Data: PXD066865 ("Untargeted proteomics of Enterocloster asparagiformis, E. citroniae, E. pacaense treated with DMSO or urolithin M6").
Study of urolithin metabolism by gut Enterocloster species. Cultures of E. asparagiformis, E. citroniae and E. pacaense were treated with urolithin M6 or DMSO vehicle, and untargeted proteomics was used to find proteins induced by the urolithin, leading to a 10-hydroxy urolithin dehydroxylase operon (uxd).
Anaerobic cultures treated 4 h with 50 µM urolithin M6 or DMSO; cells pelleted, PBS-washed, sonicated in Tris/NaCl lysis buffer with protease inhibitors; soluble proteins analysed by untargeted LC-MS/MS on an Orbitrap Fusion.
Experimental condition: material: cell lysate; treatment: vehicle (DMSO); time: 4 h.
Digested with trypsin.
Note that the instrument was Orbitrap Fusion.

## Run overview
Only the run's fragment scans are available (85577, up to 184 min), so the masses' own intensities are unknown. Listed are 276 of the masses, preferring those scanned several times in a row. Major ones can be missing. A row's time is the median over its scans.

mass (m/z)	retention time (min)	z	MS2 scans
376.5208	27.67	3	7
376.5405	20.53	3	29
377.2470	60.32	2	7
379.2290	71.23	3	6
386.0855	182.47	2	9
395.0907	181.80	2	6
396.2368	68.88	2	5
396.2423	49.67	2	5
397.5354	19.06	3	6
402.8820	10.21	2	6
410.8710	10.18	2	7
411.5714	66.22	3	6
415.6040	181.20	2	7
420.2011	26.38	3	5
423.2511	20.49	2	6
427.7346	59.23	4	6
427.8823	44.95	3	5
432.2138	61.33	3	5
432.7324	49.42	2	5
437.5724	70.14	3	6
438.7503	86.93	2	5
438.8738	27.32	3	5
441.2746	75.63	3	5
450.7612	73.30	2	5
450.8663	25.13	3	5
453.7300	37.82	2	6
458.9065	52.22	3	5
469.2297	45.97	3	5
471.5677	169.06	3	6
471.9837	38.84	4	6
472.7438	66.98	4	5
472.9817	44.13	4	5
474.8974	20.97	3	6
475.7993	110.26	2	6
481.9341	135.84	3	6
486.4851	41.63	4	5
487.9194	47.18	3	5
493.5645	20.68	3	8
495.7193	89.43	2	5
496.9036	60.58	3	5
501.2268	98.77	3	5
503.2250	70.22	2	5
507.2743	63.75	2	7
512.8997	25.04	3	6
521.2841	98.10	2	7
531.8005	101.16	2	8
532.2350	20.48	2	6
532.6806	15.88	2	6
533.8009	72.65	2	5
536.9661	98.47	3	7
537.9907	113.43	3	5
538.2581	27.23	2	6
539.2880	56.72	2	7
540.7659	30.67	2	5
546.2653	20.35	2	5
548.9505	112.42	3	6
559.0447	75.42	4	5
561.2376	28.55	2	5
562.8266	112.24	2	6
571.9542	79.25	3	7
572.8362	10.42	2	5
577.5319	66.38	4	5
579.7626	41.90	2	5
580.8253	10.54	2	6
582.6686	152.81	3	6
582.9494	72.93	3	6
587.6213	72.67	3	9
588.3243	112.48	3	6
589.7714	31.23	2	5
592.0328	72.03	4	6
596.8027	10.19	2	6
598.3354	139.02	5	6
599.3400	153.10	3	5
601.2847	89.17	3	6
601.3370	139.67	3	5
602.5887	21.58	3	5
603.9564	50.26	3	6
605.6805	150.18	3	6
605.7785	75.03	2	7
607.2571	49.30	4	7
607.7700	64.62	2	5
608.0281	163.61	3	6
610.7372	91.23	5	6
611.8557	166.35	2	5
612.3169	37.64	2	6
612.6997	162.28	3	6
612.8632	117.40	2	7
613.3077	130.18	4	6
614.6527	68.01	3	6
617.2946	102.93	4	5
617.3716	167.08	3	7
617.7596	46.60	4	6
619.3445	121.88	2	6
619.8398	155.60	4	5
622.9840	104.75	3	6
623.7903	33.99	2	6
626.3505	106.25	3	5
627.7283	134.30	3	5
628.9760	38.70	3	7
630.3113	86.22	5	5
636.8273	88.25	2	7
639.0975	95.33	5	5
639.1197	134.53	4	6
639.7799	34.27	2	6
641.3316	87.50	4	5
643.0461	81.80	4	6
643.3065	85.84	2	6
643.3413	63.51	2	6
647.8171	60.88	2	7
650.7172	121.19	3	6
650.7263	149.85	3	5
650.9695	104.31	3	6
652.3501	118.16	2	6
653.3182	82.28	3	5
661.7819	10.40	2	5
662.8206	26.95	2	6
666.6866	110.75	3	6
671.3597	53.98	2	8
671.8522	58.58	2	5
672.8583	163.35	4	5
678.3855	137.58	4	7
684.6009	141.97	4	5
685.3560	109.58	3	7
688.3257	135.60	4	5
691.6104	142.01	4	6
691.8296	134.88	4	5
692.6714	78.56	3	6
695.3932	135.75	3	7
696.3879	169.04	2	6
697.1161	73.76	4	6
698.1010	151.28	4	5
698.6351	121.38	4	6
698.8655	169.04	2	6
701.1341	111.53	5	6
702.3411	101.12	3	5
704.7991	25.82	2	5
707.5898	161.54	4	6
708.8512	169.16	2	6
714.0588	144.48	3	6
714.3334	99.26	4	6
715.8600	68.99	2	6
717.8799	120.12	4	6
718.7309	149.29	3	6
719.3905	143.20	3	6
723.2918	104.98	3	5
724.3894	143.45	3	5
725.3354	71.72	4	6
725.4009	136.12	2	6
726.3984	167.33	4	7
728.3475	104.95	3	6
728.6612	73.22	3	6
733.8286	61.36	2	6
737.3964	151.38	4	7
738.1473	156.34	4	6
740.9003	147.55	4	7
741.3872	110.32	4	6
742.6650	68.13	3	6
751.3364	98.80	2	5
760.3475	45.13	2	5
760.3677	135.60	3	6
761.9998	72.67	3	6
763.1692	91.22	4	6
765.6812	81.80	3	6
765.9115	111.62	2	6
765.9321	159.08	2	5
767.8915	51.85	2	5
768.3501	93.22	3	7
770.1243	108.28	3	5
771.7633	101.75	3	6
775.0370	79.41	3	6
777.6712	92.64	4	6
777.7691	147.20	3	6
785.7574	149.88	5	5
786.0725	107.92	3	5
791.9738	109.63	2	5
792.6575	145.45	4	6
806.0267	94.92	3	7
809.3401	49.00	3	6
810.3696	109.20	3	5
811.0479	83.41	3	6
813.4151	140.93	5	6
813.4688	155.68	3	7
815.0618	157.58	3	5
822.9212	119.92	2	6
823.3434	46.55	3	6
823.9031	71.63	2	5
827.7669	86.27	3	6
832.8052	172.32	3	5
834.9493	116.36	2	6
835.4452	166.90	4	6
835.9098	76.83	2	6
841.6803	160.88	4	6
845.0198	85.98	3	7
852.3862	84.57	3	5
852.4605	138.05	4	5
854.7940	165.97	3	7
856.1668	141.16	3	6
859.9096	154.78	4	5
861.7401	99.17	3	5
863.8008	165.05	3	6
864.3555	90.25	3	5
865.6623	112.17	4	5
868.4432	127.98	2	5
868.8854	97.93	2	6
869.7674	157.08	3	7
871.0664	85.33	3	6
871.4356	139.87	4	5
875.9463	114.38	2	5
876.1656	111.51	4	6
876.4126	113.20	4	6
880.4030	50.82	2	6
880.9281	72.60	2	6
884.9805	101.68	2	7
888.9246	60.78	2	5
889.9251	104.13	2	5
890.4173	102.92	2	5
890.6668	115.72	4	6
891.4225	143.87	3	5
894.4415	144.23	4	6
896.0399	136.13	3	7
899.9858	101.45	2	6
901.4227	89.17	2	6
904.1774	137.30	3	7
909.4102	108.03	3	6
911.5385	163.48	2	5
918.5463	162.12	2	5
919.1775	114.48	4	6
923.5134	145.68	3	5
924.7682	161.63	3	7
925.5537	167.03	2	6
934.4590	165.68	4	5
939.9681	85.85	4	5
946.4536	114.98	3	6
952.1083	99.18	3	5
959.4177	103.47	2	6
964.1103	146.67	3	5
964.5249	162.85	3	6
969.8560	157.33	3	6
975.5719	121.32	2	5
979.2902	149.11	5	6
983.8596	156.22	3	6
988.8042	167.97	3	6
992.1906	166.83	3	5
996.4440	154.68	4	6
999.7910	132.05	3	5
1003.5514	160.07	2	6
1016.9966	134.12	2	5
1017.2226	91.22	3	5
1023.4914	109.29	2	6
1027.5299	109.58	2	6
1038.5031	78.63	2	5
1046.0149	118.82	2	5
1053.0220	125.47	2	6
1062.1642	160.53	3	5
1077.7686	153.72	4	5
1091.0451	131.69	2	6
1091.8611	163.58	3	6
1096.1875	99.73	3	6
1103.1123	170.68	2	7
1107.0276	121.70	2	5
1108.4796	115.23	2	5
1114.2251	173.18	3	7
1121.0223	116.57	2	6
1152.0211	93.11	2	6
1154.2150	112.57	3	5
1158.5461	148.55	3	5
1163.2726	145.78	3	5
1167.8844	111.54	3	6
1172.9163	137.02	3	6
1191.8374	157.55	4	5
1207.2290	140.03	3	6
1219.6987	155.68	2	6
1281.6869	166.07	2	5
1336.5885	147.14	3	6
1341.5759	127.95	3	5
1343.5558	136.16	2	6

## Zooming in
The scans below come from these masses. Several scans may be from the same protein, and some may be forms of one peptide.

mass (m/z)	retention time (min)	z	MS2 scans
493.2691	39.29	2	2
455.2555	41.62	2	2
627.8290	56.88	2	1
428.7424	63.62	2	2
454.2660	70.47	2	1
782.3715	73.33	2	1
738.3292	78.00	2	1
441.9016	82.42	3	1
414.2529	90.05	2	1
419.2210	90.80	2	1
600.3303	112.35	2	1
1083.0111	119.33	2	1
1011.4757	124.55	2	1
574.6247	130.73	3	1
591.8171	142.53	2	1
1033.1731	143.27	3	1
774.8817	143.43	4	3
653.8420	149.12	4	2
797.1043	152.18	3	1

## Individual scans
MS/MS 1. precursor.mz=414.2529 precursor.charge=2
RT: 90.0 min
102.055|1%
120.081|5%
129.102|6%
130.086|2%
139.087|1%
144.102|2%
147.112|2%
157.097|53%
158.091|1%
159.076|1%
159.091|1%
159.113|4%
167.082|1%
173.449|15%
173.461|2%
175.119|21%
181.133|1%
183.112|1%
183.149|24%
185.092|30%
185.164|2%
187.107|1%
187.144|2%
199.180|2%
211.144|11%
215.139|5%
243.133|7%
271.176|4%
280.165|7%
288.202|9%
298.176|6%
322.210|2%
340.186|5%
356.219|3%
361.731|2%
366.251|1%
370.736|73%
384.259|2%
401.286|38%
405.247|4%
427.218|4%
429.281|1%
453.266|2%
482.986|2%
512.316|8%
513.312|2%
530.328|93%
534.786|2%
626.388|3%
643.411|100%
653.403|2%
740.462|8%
Match: SPLELLR, fairly high
Explained peaks:
  102.055 imm. E
  157.097 a2
  158.091 y1-NH3
  167.082 b2-H2O
  175.119 y1
  183.149 internal PL-CO
  185.092 b2
  211.144 internal PL
  215.139 internal LE-CO
  243.133 internal LE
  271.176 y2-NH3
  280.165 b3-H2O
  288.202 y2
  298.176 b3
  322.210 y5++
  340.186 internal PLE
  356.219 internal LEL
  361.731 y6-H2O++
  370.736 y6++
  384.259 y3-NH3
  401.286 y3
  405.247 p-H2O++
  427.218 b4
  453.266 internal PLEL
  512.316 y4-H2O
  530.328 y4
  626.388 y5-NH3
  643.411 y5
  740.462 y6

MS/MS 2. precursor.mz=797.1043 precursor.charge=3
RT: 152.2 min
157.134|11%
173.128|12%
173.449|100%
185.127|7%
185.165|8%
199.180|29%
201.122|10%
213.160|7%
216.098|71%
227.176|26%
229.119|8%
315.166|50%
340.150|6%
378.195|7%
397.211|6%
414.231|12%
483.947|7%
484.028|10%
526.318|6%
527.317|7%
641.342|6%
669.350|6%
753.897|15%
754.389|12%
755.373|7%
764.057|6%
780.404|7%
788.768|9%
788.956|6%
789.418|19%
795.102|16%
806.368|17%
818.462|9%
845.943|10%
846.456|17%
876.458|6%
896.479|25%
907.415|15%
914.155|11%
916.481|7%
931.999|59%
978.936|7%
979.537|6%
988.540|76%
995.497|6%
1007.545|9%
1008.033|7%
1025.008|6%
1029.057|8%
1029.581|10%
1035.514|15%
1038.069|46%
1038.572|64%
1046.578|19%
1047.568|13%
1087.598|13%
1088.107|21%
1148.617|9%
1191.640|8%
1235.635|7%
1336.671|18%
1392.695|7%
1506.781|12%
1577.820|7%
Match: DLGGALIFFITYVAMLFIATGR, very low; VPYMLVLGEKEAAEGAITVRSR, very low
Different peptides fit this precursor.
Explained peaks, assuming the first:
  201.122 a2
  229.119 b2
  916.481 b9-H2O
  931.999 y16++
  979.537 y9
  988.540 y17++
  1047.568 b10
  1148.617 b11

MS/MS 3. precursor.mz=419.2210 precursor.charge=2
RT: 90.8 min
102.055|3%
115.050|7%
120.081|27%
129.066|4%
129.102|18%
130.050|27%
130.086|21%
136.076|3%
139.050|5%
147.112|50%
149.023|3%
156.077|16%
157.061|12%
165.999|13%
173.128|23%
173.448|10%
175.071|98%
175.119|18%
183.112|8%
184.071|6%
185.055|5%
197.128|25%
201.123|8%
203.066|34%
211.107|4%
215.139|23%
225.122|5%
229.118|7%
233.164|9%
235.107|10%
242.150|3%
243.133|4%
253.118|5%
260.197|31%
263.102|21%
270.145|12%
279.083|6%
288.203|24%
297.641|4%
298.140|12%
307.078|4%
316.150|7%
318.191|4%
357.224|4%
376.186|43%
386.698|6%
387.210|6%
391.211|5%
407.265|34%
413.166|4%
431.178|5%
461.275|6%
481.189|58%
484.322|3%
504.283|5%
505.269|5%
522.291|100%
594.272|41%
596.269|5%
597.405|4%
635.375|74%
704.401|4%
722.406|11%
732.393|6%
Match: DSLDFIK, high
Explained peaks:
  120.081 imm. F
  129.102 y1-H2O
  130.086 y1-NH3
  147.112 y1
  173.128 internal SL-CO
  175.071 a2
  183.112 internal SL-H2O
  185.055 b2-H2O
  201.123 internal SL
  203.066 b2
  229.118 internal LD
  235.107 internal DF-CO
  260.197 y2
  263.102 internal DF
  298.140 b3-H2O
  316.150 b3
  318.191 y5++
  376.186 internal LDF
  407.265 y3
  413.166 b4-H2O
  431.178 b4
  504.283 y4-H2O
  505.269 y4-NH3
  522.291 y4
  635.375 y5
  704.401 y6-H2O
  722.406 y6

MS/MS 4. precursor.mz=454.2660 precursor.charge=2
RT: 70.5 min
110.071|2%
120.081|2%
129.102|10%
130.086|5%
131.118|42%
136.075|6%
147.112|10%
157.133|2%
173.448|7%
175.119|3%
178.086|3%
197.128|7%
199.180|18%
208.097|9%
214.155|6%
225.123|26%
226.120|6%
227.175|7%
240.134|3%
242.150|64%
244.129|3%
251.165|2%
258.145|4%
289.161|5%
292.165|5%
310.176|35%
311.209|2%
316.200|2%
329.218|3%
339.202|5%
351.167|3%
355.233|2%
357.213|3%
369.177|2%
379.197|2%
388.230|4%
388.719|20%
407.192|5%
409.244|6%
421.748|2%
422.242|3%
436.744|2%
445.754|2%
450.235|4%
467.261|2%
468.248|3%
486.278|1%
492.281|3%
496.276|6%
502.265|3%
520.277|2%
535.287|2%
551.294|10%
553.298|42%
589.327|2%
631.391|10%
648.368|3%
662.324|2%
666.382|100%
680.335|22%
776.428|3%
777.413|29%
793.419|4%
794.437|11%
Match: LQIGSVYK, high
Explained peaks:
  129.102 y1-H2O
  130.086 y1-NH3
  136.075 imm. Y
  147.112 y1
  214.155 a2
  225.123 b2-NH3
  226.120 internal GSV-H2O
  240.134 internal IGS-H2O
  242.150 b2
  244.129 internal GSV
  258.145 internal IGS
  292.165 y2-H2O
  310.176 y2
  355.233 b3
  357.213 internal IGSV
  388.719 y7-H2O++
  407.192 internal GSVY
  409.244 y3
  445.754 p-NH3++
  496.276 y4
  535.287 y5-H2O
  553.298 y5
  648.368 y6-H2O
  666.382 y6
  776.428 y7-H2O
  777.413 y7-NH3
  794.437 y7

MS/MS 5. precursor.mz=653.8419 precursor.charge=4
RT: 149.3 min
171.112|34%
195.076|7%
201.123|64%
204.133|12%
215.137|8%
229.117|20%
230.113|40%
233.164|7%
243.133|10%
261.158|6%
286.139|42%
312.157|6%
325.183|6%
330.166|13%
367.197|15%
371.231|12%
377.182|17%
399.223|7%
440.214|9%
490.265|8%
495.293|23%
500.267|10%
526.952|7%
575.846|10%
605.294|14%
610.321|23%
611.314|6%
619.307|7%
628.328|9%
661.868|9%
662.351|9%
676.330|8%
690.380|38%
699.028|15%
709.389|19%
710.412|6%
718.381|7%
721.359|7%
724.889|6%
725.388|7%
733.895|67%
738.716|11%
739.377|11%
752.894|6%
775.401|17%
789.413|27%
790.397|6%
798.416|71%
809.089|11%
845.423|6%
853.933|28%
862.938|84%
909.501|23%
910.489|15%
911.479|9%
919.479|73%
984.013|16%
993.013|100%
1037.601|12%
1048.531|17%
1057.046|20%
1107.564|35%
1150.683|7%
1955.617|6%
Match: AVDITQFLEESGGDLKSLVDKYGK, high
Explained peaks:
  171.112 b2
  201.123 internal SL
  204.133 y2
  215.137 internal IT
  229.117 internal DI
  230.113 internal TQ
  233.164 internal FL-CO
  243.133 internal LE
  261.158 internal FL
  286.139 b3
  312.157 internal DIT-H2O
  330.166 internal DIT
  367.197 y3
  371.231 a4
  377.182 internal TQF
  399.223 b4
  490.265 internal ITQF
  495.293 y4
  500.267 b5
  575.846 y10++
  610.321 y5
  611.314 y22++++
  628.328 b6
  661.868 y12++
  662.351 y18+++
  690.380 y13++
  709.389 y6
  724.889 y14-H2O++
  725.388 y14-NH3++
  733.895 y14++
  738.716 y20+++
  775.401 b7
  789.413 y15-H2O++
  798.416 y15++
  853.933 y16-H2O++
  862.938 y16++
  909.501 y8
  919.479 y17++
  984.013 y18-H2O++
  993.013 y18++
  1037.601 y9
  1048.531 y19-NH3++
  1057.046 y19++
  1107.564 y20++
  1150.683 y10

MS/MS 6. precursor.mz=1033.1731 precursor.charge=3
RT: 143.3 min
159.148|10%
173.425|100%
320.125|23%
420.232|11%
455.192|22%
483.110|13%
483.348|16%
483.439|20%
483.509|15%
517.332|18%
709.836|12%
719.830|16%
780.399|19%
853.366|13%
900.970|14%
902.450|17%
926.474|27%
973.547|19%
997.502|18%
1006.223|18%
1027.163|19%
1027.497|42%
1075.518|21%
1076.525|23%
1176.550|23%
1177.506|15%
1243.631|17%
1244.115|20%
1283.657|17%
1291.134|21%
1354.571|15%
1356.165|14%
Match: FGDYKNQQEWAAVSQSFHDIIDATVVK selected as M+1, fairly high
Explained peaks:
  320.125 b3
  517.332 y5
  719.830 b12++
  780.399 y14++
  900.970 y17++
  973.547 y9
  1027.163 p-NH3+++
  1027.497 p-NH3+++ 13C
  1176.550 b20++
  1243.631 y22++

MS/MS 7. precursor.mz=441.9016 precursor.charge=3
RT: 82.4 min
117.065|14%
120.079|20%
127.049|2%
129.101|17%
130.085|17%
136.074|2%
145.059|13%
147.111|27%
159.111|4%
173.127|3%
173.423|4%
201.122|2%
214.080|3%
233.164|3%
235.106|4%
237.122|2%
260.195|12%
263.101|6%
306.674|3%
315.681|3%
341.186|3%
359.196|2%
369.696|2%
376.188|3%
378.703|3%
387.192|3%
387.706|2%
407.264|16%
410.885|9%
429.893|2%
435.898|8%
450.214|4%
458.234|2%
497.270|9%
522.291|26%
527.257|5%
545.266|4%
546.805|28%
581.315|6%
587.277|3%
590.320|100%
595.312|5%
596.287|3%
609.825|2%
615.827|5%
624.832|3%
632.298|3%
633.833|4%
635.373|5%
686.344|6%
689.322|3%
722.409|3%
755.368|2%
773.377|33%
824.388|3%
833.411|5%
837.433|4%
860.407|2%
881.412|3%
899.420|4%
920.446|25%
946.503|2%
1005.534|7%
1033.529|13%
Relative to scan 3, the neutral mass is about 486.26 Da heavier. The peaks in common include that scan's y1, y2, y3, y4, y5 and y6. Shifted by that mass: scan 3's b2 to 689.322 (b7 here).
Match: GSSVRDSLDFIK, high
Explained peaks:
  117.065 a2
  120.079 imm. F
  127.049 b2-H2O
  129.101 y1-H2O
  130.085 y1-NH3
  145.059 b2
  147.111 y1
  173.127 internal SL-CO
  201.122 internal SL
  214.080 b3-H2O
  235.106 internal DF-CO
  260.195 y2
  263.101 internal DF
  407.264 y3
  435.898 p-H2O+++
  450.214 b9-H2O++
  458.234 internal SVRD
  497.270 y8++
  522.291 y4
  546.805 y9++
  581.315 y10-H2O++
  590.320 y10++
  624.832 y11-H2O++
  633.833 y11++
  635.373 y5
  689.322 b7
  722.409 y6
  837.433 y7
  899.420 b9-H2O

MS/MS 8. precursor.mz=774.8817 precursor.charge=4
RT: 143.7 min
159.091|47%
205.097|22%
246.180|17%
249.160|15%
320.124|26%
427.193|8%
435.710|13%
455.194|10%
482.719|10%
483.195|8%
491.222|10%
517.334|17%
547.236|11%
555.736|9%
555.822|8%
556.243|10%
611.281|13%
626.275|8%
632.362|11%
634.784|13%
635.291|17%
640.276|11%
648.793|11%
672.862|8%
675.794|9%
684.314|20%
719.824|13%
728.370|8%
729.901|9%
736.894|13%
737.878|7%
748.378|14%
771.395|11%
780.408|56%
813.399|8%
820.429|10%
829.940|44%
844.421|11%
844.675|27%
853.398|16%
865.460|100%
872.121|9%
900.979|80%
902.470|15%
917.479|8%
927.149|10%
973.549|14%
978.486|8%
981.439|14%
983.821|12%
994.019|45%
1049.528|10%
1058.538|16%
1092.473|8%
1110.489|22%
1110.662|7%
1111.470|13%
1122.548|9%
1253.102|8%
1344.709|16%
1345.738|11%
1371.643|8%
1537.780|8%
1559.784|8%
Match: FGDYKNQQEWAAVSQSFHDIIDATVVK, high
Explained peaks:
  159.091 imm. W
  205.097 b2
  246.180 y2
  320.124 b3
  427.193 b7++
  455.194 a4
  482.719 b8-NH3++
  483.195 b4
  491.222 b8++
  517.334 y5
  547.236 b9-NH3++
  555.736 b9++
  555.822 y10++
  611.281 b5
  632.362 y6
  640.276 b10-NH3++
  648.793 b10++
  672.862 y12++
  675.794 b11-NH3++
  684.314 b11++
  719.824 b12++
  728.370 y13-NH3++
  736.894 y13++
  771.395 y14-H2O++
  780.408 y14++
  829.940 y15++
  853.398 b7
  865.460 y16++
  872.121 y23+++
  900.979 y17++
  973.549 y9
  981.439 b8
  983.821 y26+++
  994.019 y18++
  1049.528 y19-H2O++
  1058.538 y19++
  1092.473 b9-H2O
  1110.489 b9
  1111.470 b19-NH3++
  1122.548 y20++
  1344.709 y12
  1559.784 y14

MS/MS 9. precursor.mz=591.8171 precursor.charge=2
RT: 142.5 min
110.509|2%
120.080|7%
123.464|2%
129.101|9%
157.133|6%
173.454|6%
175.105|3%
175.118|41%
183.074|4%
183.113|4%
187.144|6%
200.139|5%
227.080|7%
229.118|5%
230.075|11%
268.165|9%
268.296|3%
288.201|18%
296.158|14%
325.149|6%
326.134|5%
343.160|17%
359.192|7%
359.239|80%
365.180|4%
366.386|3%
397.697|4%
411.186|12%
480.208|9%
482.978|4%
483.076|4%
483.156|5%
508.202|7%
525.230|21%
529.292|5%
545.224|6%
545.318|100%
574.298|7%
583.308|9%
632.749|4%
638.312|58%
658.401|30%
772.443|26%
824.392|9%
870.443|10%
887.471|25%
Match: [-17.0265]-QALDNLWAIR, high
Explained peaks:
  175.118 y1
  183.074 b2
  229.118 internal LD
  230.075 internal DN
  268.165 a3
  288.201 y2
  296.158 b3
  343.160 internal LDN
  359.239 y3
  411.186 b4
  508.202 b5-NH3
  525.230 b5
  545.318 y4
  583.308 p-NH3++
  638.312 b6
  658.401 y5
  772.443 y6
  824.392 b7
  870.443 y7-NH3
  887.471 y7

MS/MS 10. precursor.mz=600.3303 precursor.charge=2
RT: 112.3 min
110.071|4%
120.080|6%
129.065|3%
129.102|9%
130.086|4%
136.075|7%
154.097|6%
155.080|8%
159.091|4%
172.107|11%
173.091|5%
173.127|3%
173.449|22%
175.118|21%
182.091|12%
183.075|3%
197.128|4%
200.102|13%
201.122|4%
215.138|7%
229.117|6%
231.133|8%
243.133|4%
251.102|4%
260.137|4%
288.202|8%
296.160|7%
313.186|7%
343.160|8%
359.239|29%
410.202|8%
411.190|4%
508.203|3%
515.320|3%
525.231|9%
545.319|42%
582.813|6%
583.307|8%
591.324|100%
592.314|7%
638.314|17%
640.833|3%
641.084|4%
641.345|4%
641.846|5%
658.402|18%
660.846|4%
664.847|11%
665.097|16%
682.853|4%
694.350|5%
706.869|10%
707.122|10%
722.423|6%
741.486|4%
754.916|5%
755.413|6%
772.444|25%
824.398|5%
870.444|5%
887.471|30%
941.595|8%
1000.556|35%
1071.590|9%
Relative to scan 9, this peptide measures about 17.03 Da heavier. Recurring here: scan 9's y1, y2, y3, y4, y5, y6 and y7. Moved by the same mass: scan 9's b2 to 200.102, b3 to 313.186.
Match: QALDNLWAIR, high
Explained peaks:
  159.091 imm. W
  172.107 a2
  175.118 y1
  182.091 b2-H2O
  183.075 b2-NH3
  200.102 b2
  201.122 internal LD-CO
  229.117 internal LD
  288.202 y2
  296.160 b3-NH3
  313.186 b3
  343.160 internal LDN
  359.239 y3
  410.202 b4-H2O
  411.190 b4-NH3
  525.231 b5-NH3
  545.319 y4
  591.324 p-H2O++
  638.314 b6-NH3
  658.402 y5
  755.413 y6-NH3
  772.444 y6
  824.398 b7-NH3
  870.444 y7-NH3
  887.471 y7
  1000.556 y8
  1071.590 y9

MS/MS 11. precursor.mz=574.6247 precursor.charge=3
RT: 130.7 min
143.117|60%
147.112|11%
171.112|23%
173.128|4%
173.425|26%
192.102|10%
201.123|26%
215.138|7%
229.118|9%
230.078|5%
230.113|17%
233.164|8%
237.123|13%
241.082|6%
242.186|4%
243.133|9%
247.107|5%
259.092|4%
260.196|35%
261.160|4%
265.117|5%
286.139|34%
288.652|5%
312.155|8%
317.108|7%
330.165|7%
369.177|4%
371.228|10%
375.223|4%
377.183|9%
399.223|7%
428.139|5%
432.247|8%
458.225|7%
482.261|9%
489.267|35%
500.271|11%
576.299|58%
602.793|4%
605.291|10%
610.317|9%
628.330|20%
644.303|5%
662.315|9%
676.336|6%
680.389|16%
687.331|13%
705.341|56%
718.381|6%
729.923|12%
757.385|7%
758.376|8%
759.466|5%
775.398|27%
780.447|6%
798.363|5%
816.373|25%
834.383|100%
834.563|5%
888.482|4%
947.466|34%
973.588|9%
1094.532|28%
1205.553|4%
Compared with scan 5, the neutral mass is about 890.49 Da lighter. Shared peaks include that scan's b2, b3, b4, b5, b6 and b7. Moved by the same mass, divided by the ion's charge: scan 5's y9 to 147.112 (y1 here), y10 to 260.196 (y2 here), y14++ to 288.652 (y6++ here).
Match: AVDITQFLEESGGDLK, high
Explained peaks:
  143.117 a2
  147.112 y1
  171.112 b2
  201.123 internal DI-CO
  215.138 internal IT
  229.118 internal DI
  230.078 internal GGD
  230.113 internal TQ
  233.164 internal FL-CO
  241.082 internal EE-H2O
  242.186 y2-H2O
  243.133 internal LE
  259.092 internal EE
  260.196 y2
  261.160 internal FL
  286.139 b3
  288.652 y6++
  312.155 internal DIT-H2O
  317.108 internal SGGD
  330.165 internal DIT
  371.228 a4
  375.223 y3
  377.183 internal TQF
  399.223 b4
  432.247 y4
  458.225 internal DITQ
  482.261 b5-H2O
  489.267 y5
  500.271 b5
  576.299 y6
  602.793 y11-H2O++
  610.317 b6-H2O
  628.330 b6
  687.331 y7-H2O
  705.341 y7
  757.385 b7-H2O
  758.376 b7-NH3
  775.398 b7
  816.373 y8-H2O
  834.383 y8
  888.482 b8
  947.466 y9
  1094.532 y10

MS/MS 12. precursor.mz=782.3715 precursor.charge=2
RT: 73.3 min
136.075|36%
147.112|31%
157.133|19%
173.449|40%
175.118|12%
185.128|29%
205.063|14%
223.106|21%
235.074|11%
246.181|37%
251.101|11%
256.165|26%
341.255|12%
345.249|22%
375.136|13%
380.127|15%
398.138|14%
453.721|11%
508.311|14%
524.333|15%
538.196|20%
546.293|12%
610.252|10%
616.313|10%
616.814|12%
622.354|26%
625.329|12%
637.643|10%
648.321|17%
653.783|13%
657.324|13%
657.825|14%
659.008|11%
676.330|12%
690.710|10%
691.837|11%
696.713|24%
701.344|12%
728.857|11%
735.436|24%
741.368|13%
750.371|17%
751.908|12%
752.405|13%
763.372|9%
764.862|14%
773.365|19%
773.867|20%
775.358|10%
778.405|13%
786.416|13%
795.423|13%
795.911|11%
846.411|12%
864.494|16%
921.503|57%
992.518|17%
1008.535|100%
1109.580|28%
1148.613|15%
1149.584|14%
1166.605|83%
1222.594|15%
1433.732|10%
Match: YSM[+15.9949]GTSGEINYVVK, high
Explained peaks:
  136.075 imm. Y
  147.112 y1
  205.063 internal M[+15.9949]G
  223.106 a2
  235.074 internal SM[+15.9949]
  246.181 y2
  251.101 b2
  345.249 y3
  380.127 b3-H2O
  398.138 b3
  508.311 y4
  538.196 b5-H2O
  546.293 y10-H2O++
  622.354 y5
  648.321 y12-H2O++
  657.324 y12++
  657.825 y12++ 13C
  691.837 y13-H2O++
  735.436 y6
  750.371 p-CH4SO++
  773.365 p-H2O++
  773.867 p-NH3++
  921.503 y8
  1008.535 y9
  1109.580 y10
  1149.584 y11-NH3
  1166.605 y11

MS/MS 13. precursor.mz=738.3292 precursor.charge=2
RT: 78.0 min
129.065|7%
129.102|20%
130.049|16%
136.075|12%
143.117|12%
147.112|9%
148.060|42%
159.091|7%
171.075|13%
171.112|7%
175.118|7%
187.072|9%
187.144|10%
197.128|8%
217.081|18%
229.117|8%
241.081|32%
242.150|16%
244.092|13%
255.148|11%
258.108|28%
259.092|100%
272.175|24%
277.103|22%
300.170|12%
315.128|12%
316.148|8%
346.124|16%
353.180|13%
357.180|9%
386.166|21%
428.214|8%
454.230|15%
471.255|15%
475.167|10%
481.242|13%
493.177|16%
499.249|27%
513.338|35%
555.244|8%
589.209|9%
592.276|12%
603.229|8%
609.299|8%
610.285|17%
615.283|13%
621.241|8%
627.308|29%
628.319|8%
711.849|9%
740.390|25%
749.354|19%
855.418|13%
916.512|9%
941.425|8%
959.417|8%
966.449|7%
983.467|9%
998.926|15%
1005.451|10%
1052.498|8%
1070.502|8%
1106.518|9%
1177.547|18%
Match: AGEQLQLDQSEEE, high
Explained peaks:
  129.065 b2
  130.049 y1-H2O
  148.060 y1
  187.072 internal GE
  217.081 internal SE
  229.117 internal LD
  242.150 internal QL
  244.092 internal DQ
  258.108 b3
  259.092 y2-H2O
  277.103 y2
  315.128 internal GEQ
  346.124 internal SEE
  386.166 b4
  428.214 internal GEQL
  471.255 a5
  475.167 y4-H2O
  481.242 b5-H2O
  493.177 y4
  499.249 b5
  603.229 y5-H2O
  609.299 b6-H2O
  610.285 b6-NH3
  627.308 b6
  740.390 b7
  855.418 b8
  966.449 b9-NH3
  983.467 b9
  1052.498 b10-H2O
  1070.502 b10

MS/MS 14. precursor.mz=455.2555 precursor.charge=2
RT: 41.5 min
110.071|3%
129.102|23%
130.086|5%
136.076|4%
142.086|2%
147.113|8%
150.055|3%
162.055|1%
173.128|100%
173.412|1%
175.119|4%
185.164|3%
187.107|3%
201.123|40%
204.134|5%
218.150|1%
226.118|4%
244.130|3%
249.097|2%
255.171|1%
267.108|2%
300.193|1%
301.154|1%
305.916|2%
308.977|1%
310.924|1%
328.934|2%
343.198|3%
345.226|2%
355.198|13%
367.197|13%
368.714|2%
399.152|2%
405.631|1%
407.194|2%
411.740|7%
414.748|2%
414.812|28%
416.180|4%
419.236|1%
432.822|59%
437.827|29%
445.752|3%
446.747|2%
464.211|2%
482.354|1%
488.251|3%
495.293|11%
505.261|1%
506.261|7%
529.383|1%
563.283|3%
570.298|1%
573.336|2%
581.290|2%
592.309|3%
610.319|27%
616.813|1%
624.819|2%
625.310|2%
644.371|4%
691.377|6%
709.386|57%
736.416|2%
Compared with scan 5, the neutral mass is about 1702.84 Da lighter. The peaks in common include scan 5's y2, y3, y4, y5 and y6.
Match: SLVDKYGK, high
Explained peaks:
  129.102 y1-H2O
  130.086 y1-NH3
  136.076 imm. Y
  147.113 y1
  173.128 a2
  187.107 y2-NH3
  201.123 b2
  204.134 y2
  244.130 internal DK
  300.193 b3
  343.198 internal VDK
  355.198 y6++
  367.197 y3
  407.194 internal DKY
  411.740 y7++
  446.747 p-NH3++
  464.211 internal DKYG
  495.293 y4
  506.261 internal VDKY
  592.309 y5-H2O
  610.319 y5
  691.377 y6-H2O
  709.386 y6

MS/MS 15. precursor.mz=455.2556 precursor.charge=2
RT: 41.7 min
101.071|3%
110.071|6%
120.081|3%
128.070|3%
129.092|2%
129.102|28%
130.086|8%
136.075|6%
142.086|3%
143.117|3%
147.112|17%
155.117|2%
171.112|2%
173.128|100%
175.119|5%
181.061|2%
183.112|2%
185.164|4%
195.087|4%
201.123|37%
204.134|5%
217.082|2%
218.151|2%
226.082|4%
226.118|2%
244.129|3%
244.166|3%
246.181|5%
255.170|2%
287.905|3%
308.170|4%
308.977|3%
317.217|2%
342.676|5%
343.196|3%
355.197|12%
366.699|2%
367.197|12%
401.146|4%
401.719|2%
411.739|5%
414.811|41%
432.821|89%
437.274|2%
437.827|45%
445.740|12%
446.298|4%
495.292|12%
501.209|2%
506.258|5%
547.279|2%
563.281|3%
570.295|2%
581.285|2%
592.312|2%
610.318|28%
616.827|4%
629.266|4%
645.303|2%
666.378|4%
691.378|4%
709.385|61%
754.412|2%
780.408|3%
Same precursor as scan 14 and at about the same time. Recurring here: that scan's y1, y2, y3, y4, y5, y6, y6++ and y7++.
Match: SLVDKYGK, high
Explained peaks:
  129.102 y1-H2O
  130.086 y1-NH3
  136.075 imm. Y
  147.112 y1
  173.128 a2
  183.112 b2-H2O
  201.123 b2
  204.134 y2
  244.129 internal DK
  343.196 internal VDK
  355.197 y6++
  367.197 y3
  411.739 y7++
  495.292 y4
  506.258 internal VDKY
  592.312 y5-H2O
  610.318 y5
  691.378 y6-H2O
  709.385 y6

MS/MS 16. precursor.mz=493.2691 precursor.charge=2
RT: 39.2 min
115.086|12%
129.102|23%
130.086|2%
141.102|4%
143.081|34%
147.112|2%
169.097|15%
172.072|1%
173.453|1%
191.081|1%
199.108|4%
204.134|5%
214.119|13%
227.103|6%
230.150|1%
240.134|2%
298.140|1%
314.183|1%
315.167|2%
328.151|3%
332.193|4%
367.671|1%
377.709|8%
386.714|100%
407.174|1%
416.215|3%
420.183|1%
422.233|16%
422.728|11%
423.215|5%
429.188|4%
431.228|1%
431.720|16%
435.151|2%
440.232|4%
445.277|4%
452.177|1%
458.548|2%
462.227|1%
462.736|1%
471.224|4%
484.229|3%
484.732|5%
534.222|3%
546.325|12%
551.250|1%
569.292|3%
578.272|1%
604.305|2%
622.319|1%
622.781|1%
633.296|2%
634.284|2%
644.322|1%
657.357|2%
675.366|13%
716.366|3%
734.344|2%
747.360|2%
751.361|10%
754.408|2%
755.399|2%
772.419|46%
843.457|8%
Match: AAAPETLQGK, high
Explained peaks:
  115.086 a2
  129.102 y1-H2O
  130.086 y1-NH3
  141.102 internal AP-CO
  143.081 b2
  147.112 y1
  169.097 internal AP
  199.108 internal PE-CO
  204.134 y2
  214.119 b3
  227.103 internal PE
  240.134 internal AAP
  298.140 internal APE
  314.183 y3-H2O
  315.167 y3-NH3
  328.151 internal PET
  332.193 y3
  377.709 y7-H2O++
  386.714 y7++
  422.233 y8++
  445.277 y4
  546.325 y5
  569.292 internal PETLQ
  657.357 y6-H2O
  675.366 y6
  754.408 y7-H2O
  755.399 y7-NH3
  772.419 y7
  843.457 y8

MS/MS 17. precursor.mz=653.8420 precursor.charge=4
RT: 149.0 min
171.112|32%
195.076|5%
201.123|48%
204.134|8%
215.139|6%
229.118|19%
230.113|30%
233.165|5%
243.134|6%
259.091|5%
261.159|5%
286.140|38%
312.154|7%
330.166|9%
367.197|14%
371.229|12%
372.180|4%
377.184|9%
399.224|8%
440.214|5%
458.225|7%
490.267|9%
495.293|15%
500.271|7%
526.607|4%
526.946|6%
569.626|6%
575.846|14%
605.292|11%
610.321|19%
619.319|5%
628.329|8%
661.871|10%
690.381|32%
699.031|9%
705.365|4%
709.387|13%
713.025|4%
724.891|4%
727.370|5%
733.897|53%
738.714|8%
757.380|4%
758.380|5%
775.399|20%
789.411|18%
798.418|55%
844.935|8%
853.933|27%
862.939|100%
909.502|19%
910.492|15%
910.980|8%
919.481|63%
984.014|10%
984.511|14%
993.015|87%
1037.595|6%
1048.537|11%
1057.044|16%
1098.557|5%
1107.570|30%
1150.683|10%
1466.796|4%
The same precursor as scan 5 and at about the same time. Recurring here: that scan's y14++, y15++, y16++, y17++, y18++, y19++, y20++ and y20+++.
Match: AVDITQFLEESGGDLKSLVDKYGK, high
Explained peaks:
  171.112 b2
  201.123 internal SL
  204.134 y2
  215.139 internal IT
  229.118 internal DI
  230.113 internal TQ
  233.165 internal FL-CO
  243.134 internal LE
  259.091 internal EE
  261.159 internal FL
  286.140 b3
  312.154 internal DIT-H2O
  330.166 internal DIT
  367.197 y3
  371.229 a4
  377.184 internal TQF
  399.224 b4
  458.225 internal DITQ
  490.267 internal ITQF
  495.293 y4
  500.271 b5
  575.846 y10++
  610.321 y5
  628.329 b6
  661.871 y12++
  690.381 y13++
  709.387 y6
  724.891 y14-H2O++
  733.897 y14++
  738.714 y20+++
  775.399 b7
  789.411 y15-H2O++
  798.418 y15++
  853.933 y16-H2O++
  862.939 y16++
  909.502 y8
  919.481 y17++
  984.014 y18-H2O++
  984.511 y18-H2O++ 13C
  993.015 y18++
  1037.595 y9
  1048.537 y19-NH3++
  1057.044 y19++
  1098.557 y20-H2O++
  1107.570 y20++
  1150.683 y10
  1466.796 y14

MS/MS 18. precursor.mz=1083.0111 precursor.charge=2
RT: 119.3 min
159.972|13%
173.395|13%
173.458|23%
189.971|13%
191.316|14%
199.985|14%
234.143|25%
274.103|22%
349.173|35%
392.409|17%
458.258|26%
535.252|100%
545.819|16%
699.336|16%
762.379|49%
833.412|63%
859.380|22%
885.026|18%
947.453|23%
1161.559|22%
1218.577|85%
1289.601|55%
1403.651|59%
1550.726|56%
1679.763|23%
Match: LTGDVEFNAGDNVANIWDSK, high
Explained peaks:
  234.143 y2
  274.103 internal TGD
  349.173 y3
  535.252 y4
  762.379 b7
  833.412 y7
  859.380 b8-NH3
  947.453 b9
  1161.559 y10
  1218.577 y11
  1289.601 y12
  1403.651 b14
  1550.726 y14
  1679.763 y15

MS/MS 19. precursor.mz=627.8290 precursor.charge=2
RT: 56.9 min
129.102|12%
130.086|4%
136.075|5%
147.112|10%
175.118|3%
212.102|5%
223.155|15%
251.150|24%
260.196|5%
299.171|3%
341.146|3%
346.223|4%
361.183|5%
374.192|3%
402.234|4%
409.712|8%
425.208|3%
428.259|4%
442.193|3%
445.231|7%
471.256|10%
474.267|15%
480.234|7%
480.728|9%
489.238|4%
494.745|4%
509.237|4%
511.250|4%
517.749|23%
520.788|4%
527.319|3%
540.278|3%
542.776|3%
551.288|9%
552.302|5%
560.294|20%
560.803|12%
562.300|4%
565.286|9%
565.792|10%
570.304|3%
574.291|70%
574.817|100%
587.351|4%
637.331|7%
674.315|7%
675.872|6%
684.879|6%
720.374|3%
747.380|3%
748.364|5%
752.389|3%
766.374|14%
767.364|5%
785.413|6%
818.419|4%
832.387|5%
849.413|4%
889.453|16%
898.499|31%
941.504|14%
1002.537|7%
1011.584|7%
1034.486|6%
Match: no confident match

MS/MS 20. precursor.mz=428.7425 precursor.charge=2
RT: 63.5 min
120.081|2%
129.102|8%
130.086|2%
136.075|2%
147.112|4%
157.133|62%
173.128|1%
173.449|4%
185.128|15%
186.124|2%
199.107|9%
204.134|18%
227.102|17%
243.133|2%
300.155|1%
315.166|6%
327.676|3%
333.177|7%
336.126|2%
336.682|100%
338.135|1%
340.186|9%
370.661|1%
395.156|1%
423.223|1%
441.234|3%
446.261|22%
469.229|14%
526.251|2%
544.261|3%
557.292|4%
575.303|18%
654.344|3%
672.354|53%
Match: ALPELEGK, high
Explained peaks:
  129.102 y1-H2O
  130.086 y1-NH3
  147.112 y1
  157.133 a2
  185.128 b2
  186.124 y2-H2O
  199.107 internal PE-CO
  204.134 y2
  227.102 internal PE
  243.133 internal EL
  300.155 internal LEG
  315.166 y3-H2O
  327.676 y6-H2O++
  333.177 y3
  336.682 y6++
  340.186 internal LPE
  446.261 y4
  469.229 internal PELE
  526.251 internal PELEG
  557.292 y5-H2O
  575.303 y5
  654.344 y6-H2O
  672.354 y6

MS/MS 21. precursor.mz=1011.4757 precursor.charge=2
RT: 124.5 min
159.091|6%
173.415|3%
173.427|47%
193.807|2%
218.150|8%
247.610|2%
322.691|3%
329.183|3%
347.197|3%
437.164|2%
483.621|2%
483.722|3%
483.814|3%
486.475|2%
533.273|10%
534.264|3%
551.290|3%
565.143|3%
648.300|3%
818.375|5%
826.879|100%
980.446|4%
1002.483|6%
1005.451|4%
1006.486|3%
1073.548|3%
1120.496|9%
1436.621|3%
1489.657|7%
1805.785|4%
Match: unidentified

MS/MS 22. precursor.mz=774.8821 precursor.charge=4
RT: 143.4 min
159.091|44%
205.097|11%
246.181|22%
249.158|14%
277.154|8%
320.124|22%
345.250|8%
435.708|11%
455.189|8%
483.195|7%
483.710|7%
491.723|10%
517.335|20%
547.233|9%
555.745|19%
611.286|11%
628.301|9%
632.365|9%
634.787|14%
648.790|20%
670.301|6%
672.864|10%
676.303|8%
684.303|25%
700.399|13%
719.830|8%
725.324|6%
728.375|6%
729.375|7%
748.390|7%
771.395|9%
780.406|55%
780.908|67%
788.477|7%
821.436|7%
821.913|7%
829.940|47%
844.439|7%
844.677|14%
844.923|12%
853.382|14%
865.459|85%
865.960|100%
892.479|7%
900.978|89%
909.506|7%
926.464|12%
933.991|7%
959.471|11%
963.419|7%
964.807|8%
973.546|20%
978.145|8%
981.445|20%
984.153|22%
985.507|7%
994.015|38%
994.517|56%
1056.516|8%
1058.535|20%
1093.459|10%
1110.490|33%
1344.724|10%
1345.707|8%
Same precursor as scan 8 and at about the same time. The peaks in common include scan 8's y12, y12++, y14++, y15++, y16++, y17++, y18++ and y19++.
Match: FGDYKNQQEWAAVSQSFHDIIDATVVK, high
Explained peaks:
  159.091 imm. W
  205.097 b2
  246.181 y2
  320.124 b3
  345.250 y3
  455.189 a4
  483.195 b4
  517.335 y5
  547.233 b9-NH3++
  555.745 b9++
  611.286 b5
  632.365 y6
  648.790 b10++
  672.864 y12++
  684.303 b11++
  719.830 b12++
  725.324 b6
  728.375 y13-NH3++
  771.395 y14-H2O++
  780.406 y14++
  780.908 y14++ 13C
  821.436 y15-NH3++
  829.940 y15++
  853.382 b7
  865.459 y16++
  865.960 y16++ 13C
  892.479 y17-NH3++
  900.978 y17++
  926.464 y24+++
  963.419 b8-H2O
  964.807 y25+++
  973.546 y9
  981.445 b8
  984.153 b26+++
  985.507 y18-NH3++
  994.015 y18++
  994.517 y18++ 13C
  1058.535 y19++
  1093.459 b9-NH3
  1110.490 b9
  1344.724 y12

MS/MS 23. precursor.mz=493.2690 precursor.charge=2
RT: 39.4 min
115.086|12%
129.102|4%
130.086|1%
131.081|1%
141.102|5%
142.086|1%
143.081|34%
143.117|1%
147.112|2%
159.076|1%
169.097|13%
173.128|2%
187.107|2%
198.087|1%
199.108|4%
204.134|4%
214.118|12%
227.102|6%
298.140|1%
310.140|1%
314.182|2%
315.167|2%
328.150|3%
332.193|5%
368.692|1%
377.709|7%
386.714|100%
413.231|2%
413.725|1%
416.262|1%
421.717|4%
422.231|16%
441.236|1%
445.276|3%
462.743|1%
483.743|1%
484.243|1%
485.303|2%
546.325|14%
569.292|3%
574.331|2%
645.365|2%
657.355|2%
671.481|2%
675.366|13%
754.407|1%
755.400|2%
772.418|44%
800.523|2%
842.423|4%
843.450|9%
Same precursor as scan 16 and at about the same time. Shared peaks include scan 16's y3, y4, y5, y6, y7, y7++, y8 and y8++.
Match: AAAPETLQGK, high
Explained peaks:
  115.086 a2
  129.102 y1-H2O
  130.086 y1-NH3
  141.102 internal AP-CO
  143.081 b2
  147.112 y1
  169.097 internal AP
  187.107 y2-NH3
  199.108 internal PE-CO
  204.134 y2
  214.118 b3
  227.102 internal PE
  298.140 internal APE
  310.140 internal PET-H2O
  314.182 y3-H2O
  315.167 y3-NH3
  328.150 internal PET
  332.193 y3
  377.709 y7-H2O++
  386.714 y7++
  413.231 y8-H2O++
  422.231 y8++
  441.236 internal PETL
  445.276 y4
  546.325 y5
  569.292 internal PETLQ
  657.355 y6-H2O
  675.366 y6
  754.407 y7-H2O
  755.400 y7-NH3
  772.418 y7
  843.450 y8

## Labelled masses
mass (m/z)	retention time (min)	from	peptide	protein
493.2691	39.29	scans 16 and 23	AAAPETLQGK	DUF2291 domain-containing protein (A0ABV1D1X2)
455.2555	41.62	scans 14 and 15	SLVDKYGK	DUF2291 domain-containing protein (A0ABV1D1X2)
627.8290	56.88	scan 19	unlabelled	-
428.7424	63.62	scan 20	ALPELEGK	DUF2291 domain-containing protein (A0ABV1D1X2)
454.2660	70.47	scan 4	LQIGSVYK	DUF2291 domain-containing protein (A0ABV1D1X2)
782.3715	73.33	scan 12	YSM[+15.9949]GTSGEINYVVK	DUF2291 domain-containing protein (A0ABV1D1X2)
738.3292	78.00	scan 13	AGEQLQLDQSEEE	Branched-chain amino acid ABC transporter, permease protein (C0CYR9)
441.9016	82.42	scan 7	GSSVRDSLDFIK	DUF2291 domain-containing protein (A0ABV1D1X2)
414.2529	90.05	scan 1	SPLELLR	Branched-chain amino acid ABC transporter, permease protein (C0CYR9)
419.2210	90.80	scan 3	DSLDFIK	DUF2291 domain-containing protein (A0ABV1D1X2)
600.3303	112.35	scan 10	QALDNLWAIR	Branched-chain amino acid ABC transporter, permease protein (C0CYR9)
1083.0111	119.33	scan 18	LTGDVEFNAGDNVANIWDSK	DUF2291 domain-containing protein (A0ABV1D1X2)
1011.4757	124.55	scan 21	unlabelled	-
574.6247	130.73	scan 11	AVDITQFLEESGGDLK	DUF2291 domain-containing protein (A0ABV1D1X2)
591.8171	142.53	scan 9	[-17.0265]-QALDNLWAIR	Branched-chain amino acid ABC transporter, permease protein (C0CYR9)
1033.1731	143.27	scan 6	FGDYKNQQEWAAVSQSFHDIIDATVVK selected as M+1	DUF2291 domain-containing protein (A0ABV1D1X2)
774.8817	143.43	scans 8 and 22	FGDYKNQQEWAAVSQSFHDIIDATVVK	DUF2291 domain-containing protein (A0ABV1D1X2)
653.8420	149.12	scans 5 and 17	AVDITQFLEESGGDLKSLVDKYGK	DUF2291 domain-containing protein (A0ABV1D1X2)
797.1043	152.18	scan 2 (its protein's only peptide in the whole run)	DLGGALIFFITYVAMLFIATGR (only a guess)	Cell cycle protein, FtsW/RodA/SpoVE family (C0D7P2), if the peptide is right (rests on one peptide)

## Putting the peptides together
- Scans 1, 9, 10 and 13: 3 peptides of Branched-chain amino acid ABC transporter, permease protein (CLOSTASPAR_02146, C0CYR9, [Clostridium] asparagiforme). These scans cover residues 12-18, 183-192 and 361-373 of its 373 residues.
- Scans 3, 4, 5, 6, 7, 8, 11, 12, 14, 15, 16, 17, 18, 20, 22 and 23: 11 peptides of DUF2291 domain-containing protein (WMQ36_02010, A0ABV1D1X2, Enterocloster hominis). These scans cover residues 36-101 and 133-189 of its 215 residues.